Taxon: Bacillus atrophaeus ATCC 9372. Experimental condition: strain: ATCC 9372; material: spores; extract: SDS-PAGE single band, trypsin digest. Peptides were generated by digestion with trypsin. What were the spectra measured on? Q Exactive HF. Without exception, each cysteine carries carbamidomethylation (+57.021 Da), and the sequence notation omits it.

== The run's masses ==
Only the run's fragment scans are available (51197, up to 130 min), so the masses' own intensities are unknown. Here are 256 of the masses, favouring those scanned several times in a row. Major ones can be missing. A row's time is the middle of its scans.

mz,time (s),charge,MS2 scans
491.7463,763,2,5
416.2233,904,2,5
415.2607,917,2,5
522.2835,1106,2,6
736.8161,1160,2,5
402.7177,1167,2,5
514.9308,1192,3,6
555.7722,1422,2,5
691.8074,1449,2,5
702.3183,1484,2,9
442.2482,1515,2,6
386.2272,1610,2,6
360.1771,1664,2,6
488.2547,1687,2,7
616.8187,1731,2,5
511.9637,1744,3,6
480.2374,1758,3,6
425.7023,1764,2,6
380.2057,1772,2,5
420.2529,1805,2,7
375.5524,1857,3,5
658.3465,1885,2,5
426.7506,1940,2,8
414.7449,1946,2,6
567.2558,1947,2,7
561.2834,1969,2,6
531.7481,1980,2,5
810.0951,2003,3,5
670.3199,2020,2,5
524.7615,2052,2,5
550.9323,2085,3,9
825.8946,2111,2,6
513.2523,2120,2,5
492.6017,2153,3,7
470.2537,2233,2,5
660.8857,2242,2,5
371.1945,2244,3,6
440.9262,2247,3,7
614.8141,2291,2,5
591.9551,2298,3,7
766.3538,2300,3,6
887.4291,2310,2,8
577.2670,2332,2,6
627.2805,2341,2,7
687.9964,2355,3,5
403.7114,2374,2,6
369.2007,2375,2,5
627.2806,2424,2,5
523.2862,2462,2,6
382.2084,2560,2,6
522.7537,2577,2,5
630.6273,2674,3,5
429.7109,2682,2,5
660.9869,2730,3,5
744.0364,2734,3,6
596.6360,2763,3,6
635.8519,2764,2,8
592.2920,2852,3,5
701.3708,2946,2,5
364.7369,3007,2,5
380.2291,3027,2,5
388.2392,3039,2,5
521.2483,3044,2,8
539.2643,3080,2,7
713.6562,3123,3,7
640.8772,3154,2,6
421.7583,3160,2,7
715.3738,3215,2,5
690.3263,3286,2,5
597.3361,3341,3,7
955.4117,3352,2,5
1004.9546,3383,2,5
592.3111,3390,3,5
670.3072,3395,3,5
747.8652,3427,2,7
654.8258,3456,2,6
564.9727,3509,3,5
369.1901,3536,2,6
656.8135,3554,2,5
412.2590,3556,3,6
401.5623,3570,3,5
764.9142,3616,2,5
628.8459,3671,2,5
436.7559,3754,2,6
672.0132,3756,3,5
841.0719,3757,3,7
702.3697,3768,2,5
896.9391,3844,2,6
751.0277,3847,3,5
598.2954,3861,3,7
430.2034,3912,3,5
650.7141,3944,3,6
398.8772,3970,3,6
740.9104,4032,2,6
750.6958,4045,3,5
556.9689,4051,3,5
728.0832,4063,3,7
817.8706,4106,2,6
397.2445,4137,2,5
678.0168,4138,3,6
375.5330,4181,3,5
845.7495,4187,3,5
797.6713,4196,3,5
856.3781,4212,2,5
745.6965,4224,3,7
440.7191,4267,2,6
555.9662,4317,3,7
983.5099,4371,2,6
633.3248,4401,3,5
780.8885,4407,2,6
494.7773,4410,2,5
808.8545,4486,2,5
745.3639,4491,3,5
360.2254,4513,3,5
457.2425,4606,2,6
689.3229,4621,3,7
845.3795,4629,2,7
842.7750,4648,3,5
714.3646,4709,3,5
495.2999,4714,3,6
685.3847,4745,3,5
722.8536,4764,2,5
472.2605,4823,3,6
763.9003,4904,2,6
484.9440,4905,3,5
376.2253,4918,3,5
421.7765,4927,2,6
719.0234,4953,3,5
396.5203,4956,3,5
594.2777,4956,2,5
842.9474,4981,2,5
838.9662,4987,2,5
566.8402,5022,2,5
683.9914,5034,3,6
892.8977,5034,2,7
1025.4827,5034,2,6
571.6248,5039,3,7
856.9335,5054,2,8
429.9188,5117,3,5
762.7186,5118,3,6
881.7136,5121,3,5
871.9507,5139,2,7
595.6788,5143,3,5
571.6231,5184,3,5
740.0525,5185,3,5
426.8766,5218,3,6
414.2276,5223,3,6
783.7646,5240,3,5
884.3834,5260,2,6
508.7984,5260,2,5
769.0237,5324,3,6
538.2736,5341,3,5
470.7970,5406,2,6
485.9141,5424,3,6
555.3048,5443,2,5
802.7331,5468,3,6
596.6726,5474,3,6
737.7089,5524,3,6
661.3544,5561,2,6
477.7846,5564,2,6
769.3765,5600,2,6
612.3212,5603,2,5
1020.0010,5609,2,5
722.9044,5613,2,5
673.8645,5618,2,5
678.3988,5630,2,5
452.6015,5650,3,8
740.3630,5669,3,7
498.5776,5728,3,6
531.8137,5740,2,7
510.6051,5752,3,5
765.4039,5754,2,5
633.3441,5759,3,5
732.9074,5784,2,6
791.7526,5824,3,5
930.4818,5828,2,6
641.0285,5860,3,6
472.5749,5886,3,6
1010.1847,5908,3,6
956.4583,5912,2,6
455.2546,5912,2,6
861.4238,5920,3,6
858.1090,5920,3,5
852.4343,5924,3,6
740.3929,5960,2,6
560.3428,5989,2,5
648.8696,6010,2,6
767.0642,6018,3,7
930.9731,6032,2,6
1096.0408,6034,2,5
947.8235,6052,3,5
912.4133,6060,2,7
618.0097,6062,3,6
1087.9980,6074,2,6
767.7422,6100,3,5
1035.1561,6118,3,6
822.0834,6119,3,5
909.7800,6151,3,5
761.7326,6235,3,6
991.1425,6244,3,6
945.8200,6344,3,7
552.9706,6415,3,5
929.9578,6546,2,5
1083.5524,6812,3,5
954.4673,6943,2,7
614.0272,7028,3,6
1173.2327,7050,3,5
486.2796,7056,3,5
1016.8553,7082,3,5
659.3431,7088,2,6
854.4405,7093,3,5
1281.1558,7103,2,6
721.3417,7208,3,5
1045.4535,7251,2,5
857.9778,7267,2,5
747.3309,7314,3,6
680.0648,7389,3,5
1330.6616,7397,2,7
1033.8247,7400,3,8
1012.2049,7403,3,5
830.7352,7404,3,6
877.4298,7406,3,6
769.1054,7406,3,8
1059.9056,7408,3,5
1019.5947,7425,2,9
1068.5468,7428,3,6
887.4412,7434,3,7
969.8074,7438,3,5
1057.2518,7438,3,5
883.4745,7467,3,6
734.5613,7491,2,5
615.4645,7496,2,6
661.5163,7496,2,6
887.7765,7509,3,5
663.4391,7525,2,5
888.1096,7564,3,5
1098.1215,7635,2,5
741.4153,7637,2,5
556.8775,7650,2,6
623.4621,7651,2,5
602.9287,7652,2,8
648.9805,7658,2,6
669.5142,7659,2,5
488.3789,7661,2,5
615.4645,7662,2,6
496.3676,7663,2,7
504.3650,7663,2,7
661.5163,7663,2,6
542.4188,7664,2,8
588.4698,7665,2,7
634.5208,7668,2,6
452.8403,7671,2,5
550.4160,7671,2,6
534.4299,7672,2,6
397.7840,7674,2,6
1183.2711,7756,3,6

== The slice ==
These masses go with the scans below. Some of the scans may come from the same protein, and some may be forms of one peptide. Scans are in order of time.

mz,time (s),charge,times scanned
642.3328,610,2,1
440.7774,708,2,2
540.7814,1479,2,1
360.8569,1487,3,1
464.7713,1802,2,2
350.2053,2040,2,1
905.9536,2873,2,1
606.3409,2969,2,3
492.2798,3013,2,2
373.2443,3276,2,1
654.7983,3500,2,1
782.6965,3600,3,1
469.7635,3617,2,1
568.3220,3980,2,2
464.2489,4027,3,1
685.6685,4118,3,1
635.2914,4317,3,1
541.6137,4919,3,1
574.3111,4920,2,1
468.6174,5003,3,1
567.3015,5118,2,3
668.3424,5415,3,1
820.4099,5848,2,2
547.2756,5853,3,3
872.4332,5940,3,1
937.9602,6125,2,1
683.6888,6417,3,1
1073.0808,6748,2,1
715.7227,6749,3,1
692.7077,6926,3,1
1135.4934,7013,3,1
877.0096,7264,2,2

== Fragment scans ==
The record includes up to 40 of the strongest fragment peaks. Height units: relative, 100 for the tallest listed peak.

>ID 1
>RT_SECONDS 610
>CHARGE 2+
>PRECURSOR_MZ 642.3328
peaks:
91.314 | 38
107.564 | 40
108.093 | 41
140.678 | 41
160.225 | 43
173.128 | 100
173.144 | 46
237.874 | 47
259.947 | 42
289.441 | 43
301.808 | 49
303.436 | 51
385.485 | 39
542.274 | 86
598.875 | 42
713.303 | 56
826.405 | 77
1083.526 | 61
Interpretation: TVKEIHEENGK
Posterior probability: 0.60
Next best: none in contention
What each peak is: y7 826.405, y9 +KE 1083.526, y9++ 542.274, a2 173.128

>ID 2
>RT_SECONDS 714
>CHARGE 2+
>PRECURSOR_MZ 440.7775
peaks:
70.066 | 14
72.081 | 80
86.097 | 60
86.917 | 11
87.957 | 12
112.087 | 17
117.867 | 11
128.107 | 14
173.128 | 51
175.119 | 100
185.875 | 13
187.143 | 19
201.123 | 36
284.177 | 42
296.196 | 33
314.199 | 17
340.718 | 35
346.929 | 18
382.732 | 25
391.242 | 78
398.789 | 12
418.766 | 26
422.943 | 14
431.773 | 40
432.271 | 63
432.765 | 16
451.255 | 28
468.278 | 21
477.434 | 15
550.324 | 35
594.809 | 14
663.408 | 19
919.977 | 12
Interpretation: VTIVHRR
Posterior probability: 0.99
Next best: none in contention
What each peak is: y1 +R 175.119, y3 +HR 468.278, y4++ +V 284.177, y5++ +I 340.718, y6++ +T 391.242, b2 +VT 201.123, y3-NH3 451.255, y5-NH3 663.408, y6-NH3++ 382.732, b3-H2O 296.196, a2 173.128, parent-H2O++ 431.773, V immonium 72.081, L/I immonium 86.097, R-NH3 immonium 112.087

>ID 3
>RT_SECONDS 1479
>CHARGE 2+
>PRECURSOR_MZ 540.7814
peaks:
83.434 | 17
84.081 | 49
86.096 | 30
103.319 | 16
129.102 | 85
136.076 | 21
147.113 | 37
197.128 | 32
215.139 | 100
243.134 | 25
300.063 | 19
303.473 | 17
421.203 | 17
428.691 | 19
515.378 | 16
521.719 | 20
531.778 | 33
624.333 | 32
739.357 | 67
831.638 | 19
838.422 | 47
Interpretation: EIVDGKEYK
Posterior probability: 0.99
Next best: none in contention
What each peak is: y1 +K 147.113, y5 624.333, y6 +D 739.357, y7 +V 838.422, b2 +EI 243.134, y1-H2O 129.102, y3-H2O 421.203, a2 215.139, parent-H2O++ 531.778, K-NH3 immonium 84.081, L/I immonium 86.096, Y immonium 136.076

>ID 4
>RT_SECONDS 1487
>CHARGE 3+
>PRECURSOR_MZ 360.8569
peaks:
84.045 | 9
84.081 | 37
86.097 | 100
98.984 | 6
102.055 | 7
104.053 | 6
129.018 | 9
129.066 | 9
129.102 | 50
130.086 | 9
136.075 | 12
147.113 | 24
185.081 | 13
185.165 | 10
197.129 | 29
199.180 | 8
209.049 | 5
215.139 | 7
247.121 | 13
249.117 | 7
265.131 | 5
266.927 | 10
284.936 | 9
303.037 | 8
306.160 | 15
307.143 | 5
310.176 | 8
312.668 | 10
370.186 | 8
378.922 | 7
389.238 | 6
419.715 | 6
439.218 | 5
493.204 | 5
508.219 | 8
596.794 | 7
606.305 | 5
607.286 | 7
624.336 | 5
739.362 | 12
Same neutral mass as scan 3, in a different charge state and at about the same time. Recurring here: scan 3's y1, y5 and y6.
Interpretation: EIVDGKEYK
Posterior probability: 0.99
Next best: none in contention
What each peak is: y1 +K 147.113, y2 +Y 310.176, y3 +E 439.218, y5 +GK 624.336, y5++ 312.668, y6 +D 739.362, y6++ 370.186, y7++ +V 419.715, y1-H2O 129.102, y1-NH3 130.086, a1 102.055, a2 215.139, E-H2O immonium 84.045, K-NH3 immonium 84.081, L/I immonium 86.097, Y immonium 136.075

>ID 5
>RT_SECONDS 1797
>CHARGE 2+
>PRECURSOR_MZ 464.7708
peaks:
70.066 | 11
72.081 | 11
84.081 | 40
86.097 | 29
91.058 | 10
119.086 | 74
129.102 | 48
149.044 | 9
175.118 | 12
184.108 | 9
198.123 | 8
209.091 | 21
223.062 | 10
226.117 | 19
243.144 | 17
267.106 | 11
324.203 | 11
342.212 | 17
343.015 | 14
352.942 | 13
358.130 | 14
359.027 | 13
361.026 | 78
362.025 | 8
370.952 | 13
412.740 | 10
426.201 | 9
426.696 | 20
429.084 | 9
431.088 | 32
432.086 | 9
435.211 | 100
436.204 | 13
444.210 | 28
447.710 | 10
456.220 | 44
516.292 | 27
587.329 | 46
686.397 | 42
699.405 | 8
Interpretation: NKVAPPFR
Posterior probability: 0.99
Next best: none in contention
What each peak is: y1 +R 175.118, y4 +PPF 516.292, y5 +A 587.329, y6 +V 686.397, b2 +NK 243.144, b3 +V 342.212, b2-NH3 226.117, b3-H2O 324.203, b4-H2O++ 198.123, P immonium 70.066, V immonium 72.081, K-NH3 immonium 84.081

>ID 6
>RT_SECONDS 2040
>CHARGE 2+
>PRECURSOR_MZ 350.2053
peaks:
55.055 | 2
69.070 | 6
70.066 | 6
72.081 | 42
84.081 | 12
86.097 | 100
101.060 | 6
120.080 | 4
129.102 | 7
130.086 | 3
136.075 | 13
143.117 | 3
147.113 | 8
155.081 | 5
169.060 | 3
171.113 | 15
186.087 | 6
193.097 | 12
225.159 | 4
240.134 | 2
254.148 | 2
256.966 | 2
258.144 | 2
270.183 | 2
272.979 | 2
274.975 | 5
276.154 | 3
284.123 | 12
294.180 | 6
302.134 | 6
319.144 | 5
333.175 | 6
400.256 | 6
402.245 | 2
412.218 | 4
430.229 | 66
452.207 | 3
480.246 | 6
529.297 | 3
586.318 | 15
Interpretation: IGVPGEK
Posterior probability: 0.99
Next best: none in contention
What each peak is: y1 +K 147.113, y2 +E 276.154, y3 +G 333.175, y4 +P 430.229, y5 +V 529.297, y6 +G 586.318, b2 +IG 171.113, b3 +V 270.183, y1-H2O 129.102, y1-NH3 130.086, y2-H2O 258.144, y4-H2O 412.218, a2 143.117, PG internal 155.081, GVP internal 254.148, PGE internal 284.123, P immonium 70.066, V immonium 72.081, K-NH3 immonium 84.081, L/I immonium 86.097

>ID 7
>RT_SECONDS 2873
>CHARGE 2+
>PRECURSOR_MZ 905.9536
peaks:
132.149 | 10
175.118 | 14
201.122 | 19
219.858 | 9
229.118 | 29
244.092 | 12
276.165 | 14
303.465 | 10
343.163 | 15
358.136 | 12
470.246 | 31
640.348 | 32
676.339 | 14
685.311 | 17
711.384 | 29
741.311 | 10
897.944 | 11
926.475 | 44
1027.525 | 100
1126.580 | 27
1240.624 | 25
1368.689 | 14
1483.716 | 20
Interpretation: EVVDQNVTSQAGIGHTR
Posterior probability: 0.99
Next best: none in contention
What each peak is: y1 +R 175.118, y2 +T 276.165, y4 +GH 470.246, y6 +GI 640.348, y7 +A 711.384, y9 +SQ 926.475, y10 +T 1027.525, y11 +V 1126.580, y12 +N 1240.624, y13 +Q 1368.689, y14 +D 1483.716, b2 +EV 229.118, b6 685.311, y13-NH3++ 676.339, a2 201.122, DQ internal 244.092, DQN internal 358.136

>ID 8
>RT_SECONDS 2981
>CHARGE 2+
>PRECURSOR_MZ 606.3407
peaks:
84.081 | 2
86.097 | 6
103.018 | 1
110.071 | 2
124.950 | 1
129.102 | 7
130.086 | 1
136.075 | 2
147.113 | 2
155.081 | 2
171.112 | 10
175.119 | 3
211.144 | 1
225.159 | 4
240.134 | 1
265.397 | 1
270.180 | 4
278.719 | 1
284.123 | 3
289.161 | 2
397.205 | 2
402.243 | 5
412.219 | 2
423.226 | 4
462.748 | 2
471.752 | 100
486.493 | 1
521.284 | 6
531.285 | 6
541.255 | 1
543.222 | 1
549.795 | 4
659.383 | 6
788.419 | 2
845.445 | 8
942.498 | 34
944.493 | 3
Compared with scan 6, this peptide measures about 512.27 Da heavier. The peaks in common include that scan's b2 and b3. Shifted by that mass: scan 6's y1 to 659.383 (y6 here), y2 to 788.419 (y7 here), y3 to 845.445 (y8 here), y4 to 942.498 (y9 here).
Interpretation: IGVPGEKELGGR
Posterior probability: 0.99
Next best: none in contention
What each peak is: y1 +R 175.119, y3 +GG 289.161, y4 +L 402.243, y5 +E 531.285, y6 +K 659.383, y7 +E 788.419, y8 +G 845.445, y8++ 423.226, y9 +P 942.498, y9++ 471.752, y10++ +V 521.284, y11++ +G 549.795, b2 +IG 171.112, b3 +V 270.180, y9-H2O++ 462.748, b8-NH3++ 397.205, PG internal 155.081, PGE internal 284.123, PGEK internal 412.219, K-NH3 immonium 84.081, L/I immonium 86.097

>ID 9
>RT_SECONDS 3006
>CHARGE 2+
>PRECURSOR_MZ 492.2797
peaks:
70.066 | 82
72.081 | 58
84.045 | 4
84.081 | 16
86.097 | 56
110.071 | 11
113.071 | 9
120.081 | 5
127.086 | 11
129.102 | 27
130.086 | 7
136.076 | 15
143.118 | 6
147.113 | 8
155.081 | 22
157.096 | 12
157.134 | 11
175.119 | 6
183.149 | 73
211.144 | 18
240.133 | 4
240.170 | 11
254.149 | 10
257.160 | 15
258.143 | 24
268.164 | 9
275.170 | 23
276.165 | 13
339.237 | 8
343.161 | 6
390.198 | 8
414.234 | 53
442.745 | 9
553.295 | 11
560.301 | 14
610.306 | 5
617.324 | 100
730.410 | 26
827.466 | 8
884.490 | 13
Interpretation: VGPIGGIDQK
Posterior probability: 0.99
Next best: none in contention
What each peak is: y1 +K 147.113, y2 +Q 275.170, y3 +D 390.198, y5 +GI 560.301, y6 +G 617.324, y7 +I 730.410, y8 +P 827.466, y8++ 414.234, y9 +G 884.490, y9++ 442.745, b2 +VG 157.096, b3 +P 254.149, y1-NH3 130.086, y2-H2O 257.160, y2-NH3 258.143, a2 129.102, GP-CO internal 127.086, GP internal 155.081, PI-CO internal 183.149, PI internal 211.144, GPI internal 268.164, GGID internal 343.161, PIGGID internal 553.295, P immonium 70.066, V immonium 72.081, Q-NH3 immonium 84.045, K-NH3 immonium 84.081, L/I immonium 86.097

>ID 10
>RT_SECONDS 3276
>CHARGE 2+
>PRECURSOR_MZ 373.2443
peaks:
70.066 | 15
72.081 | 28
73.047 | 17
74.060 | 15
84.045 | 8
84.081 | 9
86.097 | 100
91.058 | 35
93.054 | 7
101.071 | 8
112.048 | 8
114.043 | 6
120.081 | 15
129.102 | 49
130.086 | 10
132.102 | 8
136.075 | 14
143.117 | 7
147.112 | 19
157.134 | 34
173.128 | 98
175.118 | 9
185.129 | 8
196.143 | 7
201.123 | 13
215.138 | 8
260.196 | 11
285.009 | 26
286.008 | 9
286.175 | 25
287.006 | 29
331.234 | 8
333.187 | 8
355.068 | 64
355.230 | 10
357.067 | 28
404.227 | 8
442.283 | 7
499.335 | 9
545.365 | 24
Interpretation: TVTLALK
Posterior probability: 0.95
Next best: none in contention
What each peak is: y1 +K 147.112, y2 +L 260.196, y3 +A 331.234, y5 +TL 545.365, b2 +TV 201.123, y1-H2O 129.102, y1-NH3 130.086, a1 74.060, a2 173.128, TLA internal 286.175, V immonium 72.081, K-NH3 immonium 84.081, L/I immonium 86.097

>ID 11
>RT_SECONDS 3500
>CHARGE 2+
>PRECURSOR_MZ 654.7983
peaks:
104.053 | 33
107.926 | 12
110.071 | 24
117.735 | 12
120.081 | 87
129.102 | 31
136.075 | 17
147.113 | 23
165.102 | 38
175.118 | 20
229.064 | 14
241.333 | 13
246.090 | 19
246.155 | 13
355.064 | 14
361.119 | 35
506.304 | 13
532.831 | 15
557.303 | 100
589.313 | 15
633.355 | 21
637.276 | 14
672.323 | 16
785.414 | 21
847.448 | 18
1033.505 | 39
Interpretation: MNDYLDPQNAK
Posterior probability: 0.99
Next best: none in contention
What each peak is: y1 +K 147.113, y5 557.303, y6 +D 672.323, y7 +L 785.414, b2 +MN 246.090, b3 +D 361.119, y1-H2O 129.102, b2-NH3 229.064, M immonium 104.053, Y immonium 136.075

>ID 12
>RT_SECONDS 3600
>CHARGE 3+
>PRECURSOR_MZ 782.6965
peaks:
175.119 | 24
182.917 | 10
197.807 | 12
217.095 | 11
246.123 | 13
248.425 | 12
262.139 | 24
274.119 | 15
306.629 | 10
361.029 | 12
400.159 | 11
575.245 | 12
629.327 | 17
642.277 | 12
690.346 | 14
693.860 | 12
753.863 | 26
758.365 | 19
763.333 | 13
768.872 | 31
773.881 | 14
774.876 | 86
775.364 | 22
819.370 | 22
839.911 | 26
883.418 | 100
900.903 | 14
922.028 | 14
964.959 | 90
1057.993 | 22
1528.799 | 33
Interpretation: SGSWYSYEEERLGQGRENAK
Posterior probability: 0.90
Next best: none in contention
What each peak is: y11++ 629.327, y12++ +E 693.860, y13++ +E 758.365, y14++ +Y 839.911, y15++ +S 883.418, y16++ +Y 964.959, y17++ +W 1057.993, b4-H2O 400.159

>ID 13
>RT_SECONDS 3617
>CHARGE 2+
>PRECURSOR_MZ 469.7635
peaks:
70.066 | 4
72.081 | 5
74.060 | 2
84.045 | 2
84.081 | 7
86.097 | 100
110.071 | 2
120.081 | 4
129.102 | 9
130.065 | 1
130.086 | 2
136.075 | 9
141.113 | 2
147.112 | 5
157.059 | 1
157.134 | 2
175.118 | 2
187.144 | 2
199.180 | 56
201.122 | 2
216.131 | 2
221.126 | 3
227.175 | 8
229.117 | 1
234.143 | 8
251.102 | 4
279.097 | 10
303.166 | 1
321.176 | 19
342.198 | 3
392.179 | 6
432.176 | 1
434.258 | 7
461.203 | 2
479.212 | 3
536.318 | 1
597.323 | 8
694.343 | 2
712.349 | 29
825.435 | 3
Interpretation: LIDYISSK
Posterior probability: 0.99
Next best: none in contention
What each peak is: y1 +K 147.112, y2 +S 234.143, y3 +S 321.176, y4 +I 434.258, y5 +Y 597.323, y6 +D 712.349, y7 +I 825.435, b2 +LI 227.175, b3 +D 342.198, y1-H2O 129.102, y1-NH3 130.086, y2-H2O 216.131, y3-H2O 303.166, y6-H2O 694.343, a2 199.180, IS internal 201.122, ID internal 229.117, DY-CO internal 251.102, DY internal 279.097, IDY internal 392.179, DYIS internal 479.212, K-NH3 immonium 84.081, L/I immonium 86.097, Y immonium 136.075

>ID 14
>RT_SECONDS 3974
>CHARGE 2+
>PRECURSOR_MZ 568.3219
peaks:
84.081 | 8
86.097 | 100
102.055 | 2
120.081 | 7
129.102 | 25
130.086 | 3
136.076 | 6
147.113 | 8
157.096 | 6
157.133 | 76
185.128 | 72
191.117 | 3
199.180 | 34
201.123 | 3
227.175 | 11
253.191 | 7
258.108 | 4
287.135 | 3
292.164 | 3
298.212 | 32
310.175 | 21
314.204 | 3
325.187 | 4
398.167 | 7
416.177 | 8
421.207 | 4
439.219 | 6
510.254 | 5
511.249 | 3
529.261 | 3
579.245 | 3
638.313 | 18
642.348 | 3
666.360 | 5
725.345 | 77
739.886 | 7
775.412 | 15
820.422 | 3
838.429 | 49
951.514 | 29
Interpretation: AIIISAGAEYK
Posterior probability: 0.99
Next best: none in contention
What each peak is: y1 +K 147.113, y2 +Y 310.175, y3 +E 439.219, y4 +A 510.254, y6 +AG 638.313, y7 +S 725.345, y8 +I 838.429, y9 +I 951.514, b2 +AI 185.128, b3 +I 298.212, y1-H2O 129.102, y1-NH3 130.086, y2-H2O 292.164, y3-H2O 421.207, y8-H2O 820.422, a2 157.133, II-CO internal 199.180, IS internal 201.123, II internal 227.175, GAE internal 258.108, SAGA internal 287.135, IIS internal 314.204, K-NH3 immonium 84.081, L/I immonium 86.097, E immonium 102.055, Y immonium 136.076

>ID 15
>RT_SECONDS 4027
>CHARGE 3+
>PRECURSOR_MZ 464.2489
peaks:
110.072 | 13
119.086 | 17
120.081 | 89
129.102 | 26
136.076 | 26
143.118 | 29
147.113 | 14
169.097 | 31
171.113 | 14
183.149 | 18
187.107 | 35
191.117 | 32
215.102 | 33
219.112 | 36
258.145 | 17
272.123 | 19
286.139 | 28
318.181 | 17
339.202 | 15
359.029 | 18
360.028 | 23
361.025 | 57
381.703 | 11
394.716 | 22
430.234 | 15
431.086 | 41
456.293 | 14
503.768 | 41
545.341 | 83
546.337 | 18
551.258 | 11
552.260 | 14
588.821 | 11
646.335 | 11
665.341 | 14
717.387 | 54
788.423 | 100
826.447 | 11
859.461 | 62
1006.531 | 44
Interpretation: VDGIFAAGDIREK
Posterior probability: 0.99
Next best: none in contention
What each peak is: y1 +K 147.113, y4 +IRE 545.341, y6 +GD 717.387, y7 +A 788.423, y7++ 394.716, y8 +A 859.461, y8++ 430.234, y9 +F 1006.531, y9++ 503.768, y11++ +GI 588.821, y12++ +D 646.335, b2 +VD 215.102, b3 +G 272.123, y1-H2O 129.102, y2-H2O 258.145, a2 187.107, GI-CO internal 143.118, GI internal 171.113, FA-CO internal 191.117, FA internal 219.112, DGI internal 286.139, GIF internal 318.181, F immonium 120.081

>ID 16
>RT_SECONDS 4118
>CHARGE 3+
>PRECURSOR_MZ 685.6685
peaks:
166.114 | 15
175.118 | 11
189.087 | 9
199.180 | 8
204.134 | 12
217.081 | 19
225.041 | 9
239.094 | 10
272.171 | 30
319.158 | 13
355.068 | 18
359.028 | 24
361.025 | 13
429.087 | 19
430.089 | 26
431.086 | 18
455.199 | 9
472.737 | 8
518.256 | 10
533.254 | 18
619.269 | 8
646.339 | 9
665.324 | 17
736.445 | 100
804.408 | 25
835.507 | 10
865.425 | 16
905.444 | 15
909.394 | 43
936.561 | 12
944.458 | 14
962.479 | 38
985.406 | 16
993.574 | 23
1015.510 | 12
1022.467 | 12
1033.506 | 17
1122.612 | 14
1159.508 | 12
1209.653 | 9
Interpretation: TDETKGYNIAGTGTIDVDGK
Posterior probability: 0.99
Next best: none in contention
What each peak is: y2 +GK 204.134, y3 +D 319.158, y5 +DV 533.254, y6 +I 646.339, y8 +GT 804.408, y9 +T 905.444, y10 +G 962.479, y11 +A 1033.506, b2 +TD 217.081, b8 909.394, b8++ 455.199, b9 +I 1022.467, y10-H2O 944.458, y10-H2O++ 472.737, y11-H2O 1015.510, a2 189.087

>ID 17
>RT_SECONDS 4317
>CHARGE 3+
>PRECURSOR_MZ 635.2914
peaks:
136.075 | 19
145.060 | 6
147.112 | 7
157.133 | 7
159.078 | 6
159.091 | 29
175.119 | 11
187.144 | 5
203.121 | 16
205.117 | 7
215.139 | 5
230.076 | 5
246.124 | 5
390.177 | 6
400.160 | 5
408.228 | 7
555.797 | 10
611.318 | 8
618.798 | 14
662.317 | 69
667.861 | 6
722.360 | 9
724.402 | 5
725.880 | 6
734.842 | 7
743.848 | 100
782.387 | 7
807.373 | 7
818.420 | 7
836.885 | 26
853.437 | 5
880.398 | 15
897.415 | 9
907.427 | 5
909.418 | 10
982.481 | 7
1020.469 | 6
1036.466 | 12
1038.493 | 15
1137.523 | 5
Relative to scan 12, the neutral mass is about 442.22 Da lighter. Shifted by that mass, divided by the ion's charge: that scan's y11++ to 408.228 (y7++ here), y14++ to 618.798 (y10++ here), y15++ to 662.317 (y11++ here), y16++ to 743.848 (y12++ here), y17++ to 836.885 (y13++ here).
Interpretation: SGSWYSYEEERLGQGR
Posterior probability: 0.90
Next best: none in contention
What each peak is: y1 +R 175.119, y7++ 408.228, y10++ +YEE 618.798, y11++ +S 662.317, y12++ +Y 743.848, y13++ +W 836.885, y14++ +S 880.398, b2 +SG 145.060, y12-H2O++ 734.842, b4-H2O 400.160, Y immonium 136.075, W immonium 159.091

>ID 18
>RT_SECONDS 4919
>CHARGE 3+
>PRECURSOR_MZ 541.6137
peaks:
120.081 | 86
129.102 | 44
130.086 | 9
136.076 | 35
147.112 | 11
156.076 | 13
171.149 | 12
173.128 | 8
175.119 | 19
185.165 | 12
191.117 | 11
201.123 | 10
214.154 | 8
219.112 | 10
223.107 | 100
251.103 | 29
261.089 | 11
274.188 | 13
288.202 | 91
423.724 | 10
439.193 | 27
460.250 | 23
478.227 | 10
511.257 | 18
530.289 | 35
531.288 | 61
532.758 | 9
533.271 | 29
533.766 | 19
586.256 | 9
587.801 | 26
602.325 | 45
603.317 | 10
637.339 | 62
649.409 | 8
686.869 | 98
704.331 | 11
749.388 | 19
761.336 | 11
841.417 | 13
Interpretation: METKVDGIFAAGDIR
Posterior probability: 0.99
Next best: none in contention
What each peak is: y1 +R 175.119, y2 +I 288.202, y4 +GD 460.250, y5 +A 531.288, y6 +A 602.325, y7 +F 749.388, b2 +ME 261.089, b6 704.331, b7 +G 761.336, b9++ +IF 511.257, F immonium 120.081

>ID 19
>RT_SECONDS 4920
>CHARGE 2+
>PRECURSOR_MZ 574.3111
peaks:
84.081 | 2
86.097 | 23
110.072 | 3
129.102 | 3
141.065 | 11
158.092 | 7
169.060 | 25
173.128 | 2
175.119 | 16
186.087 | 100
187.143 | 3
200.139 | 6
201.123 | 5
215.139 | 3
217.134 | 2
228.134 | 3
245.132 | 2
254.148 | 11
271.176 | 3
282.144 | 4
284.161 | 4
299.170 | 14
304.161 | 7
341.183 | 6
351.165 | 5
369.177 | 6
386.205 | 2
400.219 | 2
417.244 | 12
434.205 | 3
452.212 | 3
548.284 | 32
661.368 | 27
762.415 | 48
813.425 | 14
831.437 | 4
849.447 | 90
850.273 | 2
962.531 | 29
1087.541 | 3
Interpretation: ANLSTLMIER
Posterior probability: 0.99
Next best: none in contention
What each peak is: y1 +R 175.119, y2 +E 304.161, y3 +I 417.244, y4 +M 548.284, y5 +L 661.368, y6 +T 762.415, y7 +S 849.447, y8 +L 962.531, b2 +AN 186.087, b3 +L 299.170, b4 +S 386.205, y3-NH3 400.219, y7-H2O 831.437, b2-NH3 169.060, b3-NH3 282.144, b4-NH3 369.177, a2 158.092, a3 271.176, LS-CO internal 173.128, TL-CO internal 187.143, NL-CO internal 200.139, LS internal 201.123, TL internal 215.139, LM-CO internal 217.134, NL internal 228.134, LM internal 245.132, L/I immonium 86.097

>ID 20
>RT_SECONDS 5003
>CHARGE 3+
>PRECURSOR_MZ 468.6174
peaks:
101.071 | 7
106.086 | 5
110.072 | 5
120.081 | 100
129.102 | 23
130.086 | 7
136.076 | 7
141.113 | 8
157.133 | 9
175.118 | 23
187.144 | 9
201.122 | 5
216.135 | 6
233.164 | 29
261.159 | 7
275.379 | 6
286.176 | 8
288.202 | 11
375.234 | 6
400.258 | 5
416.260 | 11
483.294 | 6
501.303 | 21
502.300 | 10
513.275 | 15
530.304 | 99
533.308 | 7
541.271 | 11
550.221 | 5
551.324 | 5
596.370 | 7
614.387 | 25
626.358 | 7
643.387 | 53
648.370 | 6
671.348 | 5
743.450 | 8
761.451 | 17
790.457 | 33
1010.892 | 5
Interpretation: SKTIAIFINQIR
Posterior probability: 0.98
Next best: none in contention
What each peak is: y1 +R 175.118, y2 +I 288.202, y3 +Q 416.260, y4 +N 530.304, y5 +I 643.387, y6 +F 790.457, b2 +SK 216.135, b5 +TIA 501.303, b6 +I 614.387, b7 +F 761.451, y4-NH3 513.275, y5-NH3 626.358, b5-H2O 483.294, b6-H2O 596.370, b7-H2O 743.450, IF-CO internal 233.164, IF internal 261.159, TIA internal 286.176, Q immonium 101.071, F immonium 120.081

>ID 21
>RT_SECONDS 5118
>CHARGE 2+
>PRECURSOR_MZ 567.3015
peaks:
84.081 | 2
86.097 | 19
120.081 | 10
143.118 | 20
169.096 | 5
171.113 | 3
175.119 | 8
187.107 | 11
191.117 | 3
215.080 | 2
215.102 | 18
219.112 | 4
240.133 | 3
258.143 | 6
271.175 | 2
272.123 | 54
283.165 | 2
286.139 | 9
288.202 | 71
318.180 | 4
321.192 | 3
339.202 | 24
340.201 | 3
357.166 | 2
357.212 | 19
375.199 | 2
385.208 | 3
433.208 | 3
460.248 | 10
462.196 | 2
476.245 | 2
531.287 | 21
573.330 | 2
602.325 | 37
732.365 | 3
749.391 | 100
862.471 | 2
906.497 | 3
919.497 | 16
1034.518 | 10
Relative to scan 15, the neutral mass is about 257.14 Da lighter. The peaks in common include that scan's b2 and b3. Moved by the same mass: scan 15's y4 to 288.202 (y2 here), y6 to 460.248 (y4 here), y7 to 531.287 (y5 here), y8 to 602.325 (y6 here), y9 to 749.391 (y7 here).
Interpretation: VDGIFAAGDIR
Posterior probability: 0.99
Next best: none in contention
What each peak is: y1 +R 175.119, y2 +I 288.202, y4 +GD 460.248, y5 +A 531.287, y6 +A 602.325, y7 +F 749.391, y7++ 375.199, y8 +I 862.471, y9 +G 919.497, y10 +D 1034.518, b2 +VD 215.102, b3 +G 272.123, b4 +I 385.208, y2-NH3 271.175, y7-NH3 732.365, a2 187.107, a4 357.212, GI-CO internal 143.118, GI internal 171.113, FA-CO internal 191.117, FA internal 219.112, DGI internal 286.139, GIF internal 318.180, DGIF internal 433.208, L/I immonium 86.097, F immonium 120.081

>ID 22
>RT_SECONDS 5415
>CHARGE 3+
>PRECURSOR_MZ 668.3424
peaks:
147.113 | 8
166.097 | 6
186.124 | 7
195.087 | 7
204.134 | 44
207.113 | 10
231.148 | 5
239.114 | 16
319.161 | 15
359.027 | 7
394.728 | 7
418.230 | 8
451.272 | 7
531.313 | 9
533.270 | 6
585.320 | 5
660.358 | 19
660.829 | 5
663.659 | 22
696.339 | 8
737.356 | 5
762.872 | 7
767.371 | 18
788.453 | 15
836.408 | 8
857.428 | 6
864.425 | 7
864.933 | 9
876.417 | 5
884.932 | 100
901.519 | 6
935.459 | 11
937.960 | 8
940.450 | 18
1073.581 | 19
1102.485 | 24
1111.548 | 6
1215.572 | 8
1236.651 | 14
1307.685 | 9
Interpretation: KFGAEYAYGDIKEIVDGK
Posterior probability: 0.99
Next best: none in contention
What each peak is: y1 +K 147.113, y2 +G 204.134, y3 +D 319.161, y4 +V 418.230, y5 +I 531.313, y6 +E 660.358, y7 +K 788.453, y7++ 394.728, y8++ +I 451.272, y10 +GD 1073.581, y11 +Y 1236.651, y12 +A 1307.685, y16++ 864.425, y17++ +F 937.960, b5 533.270, b6 +Y 696.339, b7 +A 767.371, b10 +YGD 1102.485, b11 +I 1215.572, y2-H2O 186.124, y16++ iso1 864.933

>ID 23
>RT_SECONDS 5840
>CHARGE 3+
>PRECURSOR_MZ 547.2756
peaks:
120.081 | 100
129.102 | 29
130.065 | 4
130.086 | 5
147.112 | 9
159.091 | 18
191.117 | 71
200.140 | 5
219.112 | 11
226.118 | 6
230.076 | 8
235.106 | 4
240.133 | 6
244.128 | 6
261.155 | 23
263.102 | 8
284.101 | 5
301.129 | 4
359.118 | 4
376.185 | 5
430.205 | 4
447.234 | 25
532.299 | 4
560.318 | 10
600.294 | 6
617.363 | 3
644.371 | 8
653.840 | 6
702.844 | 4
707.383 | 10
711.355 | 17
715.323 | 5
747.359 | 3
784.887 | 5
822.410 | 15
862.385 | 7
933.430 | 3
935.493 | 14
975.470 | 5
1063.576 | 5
Interpretation: AFDNEKIDFIWNK
Posterior probability: 0.99
Next best: none in contention
What each peak is: y1 +K 147.112, y2 +N 261.155, y3 +W 447.234, y4 +I 560.318, y5 +F 707.383, y6 +D 822.410, y7 +I 935.493, y8++ +K 532.299, y10++ +NE 653.840, y11++ +D 711.355, y12++ +F 784.887, b2 +AF 219.112, b8 933.430, b12++ 747.359, y1-H2O 129.102, y1-NH3 130.086, y2-NH3 244.128, y3-NH3 430.205, y11-NH3++ 702.844, a2 191.117, DN internal 230.076, FD-CO internal 235.106, FD internal 263.102, WN internal 301.129, DNE internal 359.118, IDF internal 376.185, F immonium 120.081, W immonium 159.091

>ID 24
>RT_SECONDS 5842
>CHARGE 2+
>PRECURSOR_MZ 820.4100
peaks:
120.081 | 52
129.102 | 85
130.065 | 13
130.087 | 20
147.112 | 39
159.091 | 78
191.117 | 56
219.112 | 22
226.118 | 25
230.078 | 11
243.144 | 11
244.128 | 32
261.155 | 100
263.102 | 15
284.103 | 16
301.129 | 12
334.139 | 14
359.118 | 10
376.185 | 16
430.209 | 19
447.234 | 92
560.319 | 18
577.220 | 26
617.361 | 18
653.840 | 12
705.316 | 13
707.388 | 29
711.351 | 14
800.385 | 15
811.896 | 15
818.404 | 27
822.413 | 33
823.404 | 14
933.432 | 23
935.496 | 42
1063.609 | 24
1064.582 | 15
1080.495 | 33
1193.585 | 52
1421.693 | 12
The same neutral mass as scan 23, at another charge and at about the same time. Recurring here: that scan's y2, y3, y4, y5, y6, y7, y10++ and y11++.
Interpretation: AFDNEKIDFIWNK
Posterior probability: 0.99
Next best: none in contention
What each peak is: y1 +K 147.112, y2 +N 261.155, y3 +W 447.234, y4 +I 560.319, y5 +F 707.388, y6 +D 822.413, y7 +I 935.496, y10++ +NEK 653.840, y11 +D 1421.693, y11++ 711.351, b2 +AF 219.112, b3 +D 334.139, b5 +NE 577.220, b6 +K 705.316, b7 +I 818.404, b8 +D 933.432, b9 +F 1080.495, b10 +I 1193.585, y1-H2O 129.102, y1-NH3 130.087, y2-H2O 243.144, y2-NH3 244.128, y3-NH3 430.209, b7-H2O 800.385, a2 191.117, parent-NH3++ 811.896, DN internal 230.078, FD internal 263.102, WN internal 301.129, DNE internal 359.118, IDF internal 376.185, F immonium 120.081, W immonium 159.091

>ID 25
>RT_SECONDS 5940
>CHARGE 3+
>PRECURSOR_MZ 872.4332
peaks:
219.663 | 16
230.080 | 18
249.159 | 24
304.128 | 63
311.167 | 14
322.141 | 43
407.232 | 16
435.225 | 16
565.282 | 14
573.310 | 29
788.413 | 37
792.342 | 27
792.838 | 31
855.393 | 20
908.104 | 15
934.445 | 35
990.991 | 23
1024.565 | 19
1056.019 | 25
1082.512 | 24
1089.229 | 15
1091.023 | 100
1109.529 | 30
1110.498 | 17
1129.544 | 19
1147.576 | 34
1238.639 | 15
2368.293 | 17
Interpretation: ASYIAELDASDIEKGTYPHYMLK
Posterior probability: 0.90
Next best: none in contention
What each peak is: y6 788.413, y9 +GTY 1109.529, y17++ 990.991, y19++ +AE 1091.023, y20++ +I 1147.576, b3 +ASY 322.141, b4 +I 435.225, b9 934.445, y19-NH3++ 1082.512, b3-H2O 304.128, a4 407.232

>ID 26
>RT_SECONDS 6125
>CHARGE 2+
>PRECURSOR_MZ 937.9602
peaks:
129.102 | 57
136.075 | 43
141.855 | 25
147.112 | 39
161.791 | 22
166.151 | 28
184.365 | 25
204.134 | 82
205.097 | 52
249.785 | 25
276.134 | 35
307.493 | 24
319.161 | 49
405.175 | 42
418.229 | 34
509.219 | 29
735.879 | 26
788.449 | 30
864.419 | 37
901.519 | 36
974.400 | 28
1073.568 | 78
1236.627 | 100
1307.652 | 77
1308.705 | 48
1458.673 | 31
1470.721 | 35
Compared with scan 22, this peptide measures about 128.10 Da lighter. Recurring here: that scan's y1, y2, y3, y4, y7, y10, y11 and y16++. Moved by the same mass: scan 22's b5 to 405.175 (b4 here), b10 to 974.400 (b9 here).
Interpretation: FGAEYAYGDIKEIVDGK
Posterior probability: 0.99
Next best: none in contention
What each peak is: y1 +K 147.112, y2 +G 204.134, y3 +D 319.161, y4 +V 418.229, y7 +KEI 788.449, y8 +I 901.519, y10 +GD 1073.568, y11 +Y 1236.627, y13 +YA 1470.721, y13++ 735.879, y16++ +GAE 864.419, b2 +FG 205.097, b3 +A 276.134, b4 +E 405.175, b9 974.400, y1-H2O 129.102, Y immonium 136.075

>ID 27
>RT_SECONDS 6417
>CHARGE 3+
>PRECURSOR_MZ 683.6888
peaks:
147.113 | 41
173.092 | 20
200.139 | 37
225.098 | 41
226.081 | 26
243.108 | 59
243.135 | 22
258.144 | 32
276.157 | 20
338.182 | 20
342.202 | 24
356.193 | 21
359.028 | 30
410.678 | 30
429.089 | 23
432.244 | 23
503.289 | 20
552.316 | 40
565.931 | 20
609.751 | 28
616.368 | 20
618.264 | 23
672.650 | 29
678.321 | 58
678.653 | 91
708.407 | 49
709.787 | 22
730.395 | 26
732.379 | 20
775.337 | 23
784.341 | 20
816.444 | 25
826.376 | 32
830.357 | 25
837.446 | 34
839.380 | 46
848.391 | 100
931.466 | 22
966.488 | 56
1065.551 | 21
Interpretation: ELVVVGGGDSAVEEGVYLTR
Posterior probability: 0.90
Next best: none in contention
What each peak is: y4 552.316, y6 +GV 708.407, y7 +E 837.446, y8 +E 966.488, y9 +V 1065.551, b2 +EL 243.135, b3 +V 342.202

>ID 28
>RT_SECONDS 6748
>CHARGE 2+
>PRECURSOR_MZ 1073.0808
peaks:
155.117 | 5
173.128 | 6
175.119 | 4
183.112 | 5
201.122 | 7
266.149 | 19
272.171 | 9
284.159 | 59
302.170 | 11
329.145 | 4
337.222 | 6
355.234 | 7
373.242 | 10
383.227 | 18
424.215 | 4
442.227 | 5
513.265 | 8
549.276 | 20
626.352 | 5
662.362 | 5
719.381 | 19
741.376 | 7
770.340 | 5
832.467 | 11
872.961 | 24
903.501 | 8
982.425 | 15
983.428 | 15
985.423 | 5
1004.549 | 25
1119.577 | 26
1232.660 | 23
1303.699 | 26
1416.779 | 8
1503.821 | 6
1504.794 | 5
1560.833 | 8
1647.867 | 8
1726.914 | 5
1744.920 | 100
Interpretation: ISTVPSGSLALDTALGIGGYPR
Posterior probability: 0.99
Next best: none in contention
What each peak is: y1 +R 175.119, y2 +P 272.171, y5 +GGY 549.276, y6 +I 662.362, y7 +G 719.381, y8 +L 832.467, y9 +A 903.501, y10 +T 1004.549, y11 +D 1119.577, y12 +L 1232.660, y13 +A 1303.699, y14 +L 1416.779, y15 +S 1503.821, y16 +G 1560.833, y17 +S 1647.867, y18 +P 1744.920, y18++ 872.961, b2 +IS 201.122, b3 +T 302.170, y18-H2O 1726.914, b2-H2O 183.112, b3-H2O 284.159, b4-H2O 383.227, a2 173.128, PSGS internal 329.145, ALGI internal 355.234, PSGSL internal 442.227, PSGSLA internal 513.265

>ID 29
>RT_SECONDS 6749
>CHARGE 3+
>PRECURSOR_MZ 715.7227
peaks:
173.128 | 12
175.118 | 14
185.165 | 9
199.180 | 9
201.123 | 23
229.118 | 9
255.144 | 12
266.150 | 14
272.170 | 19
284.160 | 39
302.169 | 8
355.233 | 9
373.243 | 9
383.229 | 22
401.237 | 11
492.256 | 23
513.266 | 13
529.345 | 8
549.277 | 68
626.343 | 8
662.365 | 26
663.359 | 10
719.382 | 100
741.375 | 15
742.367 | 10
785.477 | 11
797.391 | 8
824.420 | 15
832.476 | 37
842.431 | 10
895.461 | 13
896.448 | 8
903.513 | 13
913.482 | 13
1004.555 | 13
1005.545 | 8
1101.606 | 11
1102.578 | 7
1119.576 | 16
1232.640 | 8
The same neutral mass as scan 28, in a different charge state and at about the same time. Recurring here: scan 28's y5, y6, y7, y8, y9, y10, y11 and y12.
Interpretation: ISTVPSGSLALDTALGIGGYPR
Posterior probability: 0.99
Next best: none in contention
What each peak is: y1 +R 175.118, y2 +P 272.170, y4 +GY 492.256, y5 +G 549.277, y6 +I 662.365, y7 +G 719.382, y8 +L 832.476, y9 +A 903.513, y10 +T 1004.555, y11 +D 1119.576, y12 +L 1232.640, b2 +IS 201.123, b3 +T 302.169, b4 +V 401.237, b10 913.482, y2-NH3 255.144, b3-H2O 284.160, b4-H2O 383.229, a2 173.128, a4 373.243, LD internal 229.118, ALGI internal 355.233, PSGSLA internal 513.266

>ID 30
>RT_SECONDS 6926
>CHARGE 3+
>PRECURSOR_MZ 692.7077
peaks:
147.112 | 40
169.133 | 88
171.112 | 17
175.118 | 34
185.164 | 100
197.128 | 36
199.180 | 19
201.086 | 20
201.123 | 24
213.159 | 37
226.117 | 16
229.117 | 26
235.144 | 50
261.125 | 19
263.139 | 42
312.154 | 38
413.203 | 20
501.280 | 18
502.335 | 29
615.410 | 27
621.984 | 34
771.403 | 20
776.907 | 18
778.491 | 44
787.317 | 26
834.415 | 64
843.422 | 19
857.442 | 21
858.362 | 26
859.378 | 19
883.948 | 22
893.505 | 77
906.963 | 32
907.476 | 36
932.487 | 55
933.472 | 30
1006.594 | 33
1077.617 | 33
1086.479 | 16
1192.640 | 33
Interpretation: IVPVDTMQDAIDYLNKLK
Posterior probability: 0.99
Next best: none in contention
What each peak is: y1 +K 147.112, y4 +NKL 502.335, y5 +L 615.410, y6 +Y 778.491, y7 +D 893.505, y8 +I 1006.594, y9 +A 1077.617, y10 +D 1192.640, y13++ +TMQ 776.907, y14++ +D 834.415, y15++ +V 883.948, y16++ +P 932.487, y16+++ 621.984, b2 +IV 213.159, a2 185.164, VP-CO internal 169.133, VP internal 197.128, ID-CO internal 201.123, ID internal 229.117, PVD internal 312.154, PVDT internal 413.203

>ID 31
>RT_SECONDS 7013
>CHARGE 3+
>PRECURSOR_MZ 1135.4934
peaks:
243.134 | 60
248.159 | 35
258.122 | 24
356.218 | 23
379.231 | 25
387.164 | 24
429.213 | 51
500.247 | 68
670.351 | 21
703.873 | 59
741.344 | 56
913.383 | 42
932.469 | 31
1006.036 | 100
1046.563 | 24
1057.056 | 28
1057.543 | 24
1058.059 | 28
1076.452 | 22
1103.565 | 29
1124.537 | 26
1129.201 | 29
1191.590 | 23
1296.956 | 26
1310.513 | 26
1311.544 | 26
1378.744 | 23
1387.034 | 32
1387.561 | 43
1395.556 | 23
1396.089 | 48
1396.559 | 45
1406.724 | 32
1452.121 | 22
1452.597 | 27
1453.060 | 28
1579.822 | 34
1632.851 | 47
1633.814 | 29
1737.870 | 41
Interpretation: unassigned

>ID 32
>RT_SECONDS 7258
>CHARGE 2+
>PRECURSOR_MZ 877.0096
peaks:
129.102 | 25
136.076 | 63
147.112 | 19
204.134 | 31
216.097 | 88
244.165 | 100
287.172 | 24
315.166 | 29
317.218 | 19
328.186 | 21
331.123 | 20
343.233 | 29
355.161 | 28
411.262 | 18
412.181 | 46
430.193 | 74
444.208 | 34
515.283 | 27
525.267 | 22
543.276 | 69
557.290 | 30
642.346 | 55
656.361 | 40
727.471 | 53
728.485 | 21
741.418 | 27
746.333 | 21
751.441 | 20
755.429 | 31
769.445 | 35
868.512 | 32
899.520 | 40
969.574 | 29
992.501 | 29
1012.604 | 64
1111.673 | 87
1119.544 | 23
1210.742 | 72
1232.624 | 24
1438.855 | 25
Interpretation: SGAVDIVVIDSVAALVPK
Posterior probability: 0.99
Next best: none in contention
What each peak is: y1 +K 147.112, y2 +P 244.165, y3 +V 343.233, y9 899.520, y10 +I 1012.604, y11 +V 1111.673, y12 +V 1210.742, y14 +DI 1438.855, b3 +SGA 216.097, b4 +V 315.166, b5 +D 430.193, b6 +I 543.276, b7 +V 642.346, b8 +V 741.418, y1-H2O 129.102, b5-H2O 412.181, b6-H2O 525.267, a4 287.172, a6 515.283, VDI internal 328.186

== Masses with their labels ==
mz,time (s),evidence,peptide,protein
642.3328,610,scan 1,TVKEIHEENGK (uncertain),"Thioredoxin reductase (A0ABM5M1P7), if the peptide is right"
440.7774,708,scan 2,VTIVHRR,Thioredoxin reductase (A0ABM5M1P7)
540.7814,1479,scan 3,EIVDGKEYK,Thioredoxin reductase (A0ABM5M1P7)
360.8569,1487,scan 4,EIVDGKEYK,Thioredoxin reductase (A0ABM5M1P7)
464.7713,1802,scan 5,NKVAPPFR,recA
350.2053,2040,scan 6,IGVPGEK,Thioredoxin reductase (A0ABM5M1P7)
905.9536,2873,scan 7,EVVDQNVTSQAGIGHTR,glmS
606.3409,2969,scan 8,IGVPGEKELGGR,Thioredoxin reductase (A0ABM5M1P7)
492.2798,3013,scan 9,VGPIGGIDQK,endopeptidase La (A0ABM5LW87)
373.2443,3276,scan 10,TVTLALK,endopeptidase La (A0ABM5LW87)
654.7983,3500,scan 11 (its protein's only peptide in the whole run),MNDYLDPQNAK,Spore coat protein F (A0ABM5LU33) (rests on one peptide)
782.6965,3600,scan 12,SGSWYSYEEERLGQGRENAK,recA
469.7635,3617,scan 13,LIDYISSK,endopeptidase La (A0ABM5LW87)
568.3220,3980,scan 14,AIIISAGAEYK,Thioredoxin reductase (A0ABM5M1P7)
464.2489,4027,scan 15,VDGIFAAGDIREK,Thioredoxin reductase (A0ABM5M1P7)
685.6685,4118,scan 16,TDETKGYNIAGTGTIDVDGK,endopeptidase La (A0ABM5LW87)
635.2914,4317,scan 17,SGSWYSYEEERLGQGR,recA
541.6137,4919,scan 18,METKVDGIFAAGDIR,Thioredoxin reductase (A0ABM5M1P7)
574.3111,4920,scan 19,ANLSTLMIER,Thioredoxin reductase (A0ABM5M1P7)
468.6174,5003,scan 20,SKTIAIFINQIR,recA
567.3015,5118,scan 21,VDGIFAAGDIR,Thioredoxin reductase (A0ABM5M1P7)
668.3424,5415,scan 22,KFGAEYAYGDIKEIVDGK,Thioredoxin reductase (A0ABM5M1P7)
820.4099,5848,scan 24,AFDNEKIDFIWNK,Thioredoxin reductase (A0ABM5M1P7)
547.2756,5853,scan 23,AFDNEKIDFIWNK,Thioredoxin reductase (A0ABM5M1P7)
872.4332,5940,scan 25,ASYIAELDASDIEKGTYPHYMLK,glmS
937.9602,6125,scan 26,FGAEYAYGDIKEIVDGK,Thioredoxin reductase (A0ABM5M1P7)
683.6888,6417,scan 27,ELVVVGGGDSAVEEGVYLTR,Thioredoxin reductase (A0ABM5M1P7)
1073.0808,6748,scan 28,ISTVPSGSLALDTALGIGGYPR,recA
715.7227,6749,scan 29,ISTVPSGSLALDTALGIGGYPR,recA
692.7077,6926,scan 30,IVPVDTMQDAIDYLNKLK,endopeptidase La (A0ABM5LW87)
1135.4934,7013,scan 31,unassigned,-
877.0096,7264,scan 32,SGAVDIVVIDSVAALVPK,recA

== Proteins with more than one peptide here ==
- Scans 2, 3, 4, 6, 8, 14, 15, 18, 19, 21, 22, 23, 24, 26 and 27: 13 peptides of Thioredoxin reductase (BATR1942_15300, A0ABM5M1P7). These scans cover residues 28-37, 74-94, 107-117, 119-130, 147-166, 171-177, 190-202 and 266-282 of its 316 residues. Scan 1 may belong here too.
- Scans 5, 12, 17, 20, 28, 29 and 32: 6 peptides of Protein RecA (recA, A0ABM5LWG4). These scans cover residues 35-56, 133-150, 183-194, 247-254 and 285-304 of its 347 residues.
- Scans 7 and 25: 2 peptides of Glutamine--fructose-6-phosphate aminotransferase [isomerizing] (glmS, A0ABM5M438). These scans cover residues 56-72 and 232-254 of its 600 residues.
- Scans 9, 10, 13, 16 and 30: 5 peptides of endopeptidase La (BATR1942_05310, A0ABM5LW87). These scans cover residues 167-174, 192-198, 252-281 and 322-339 of its 343 residues.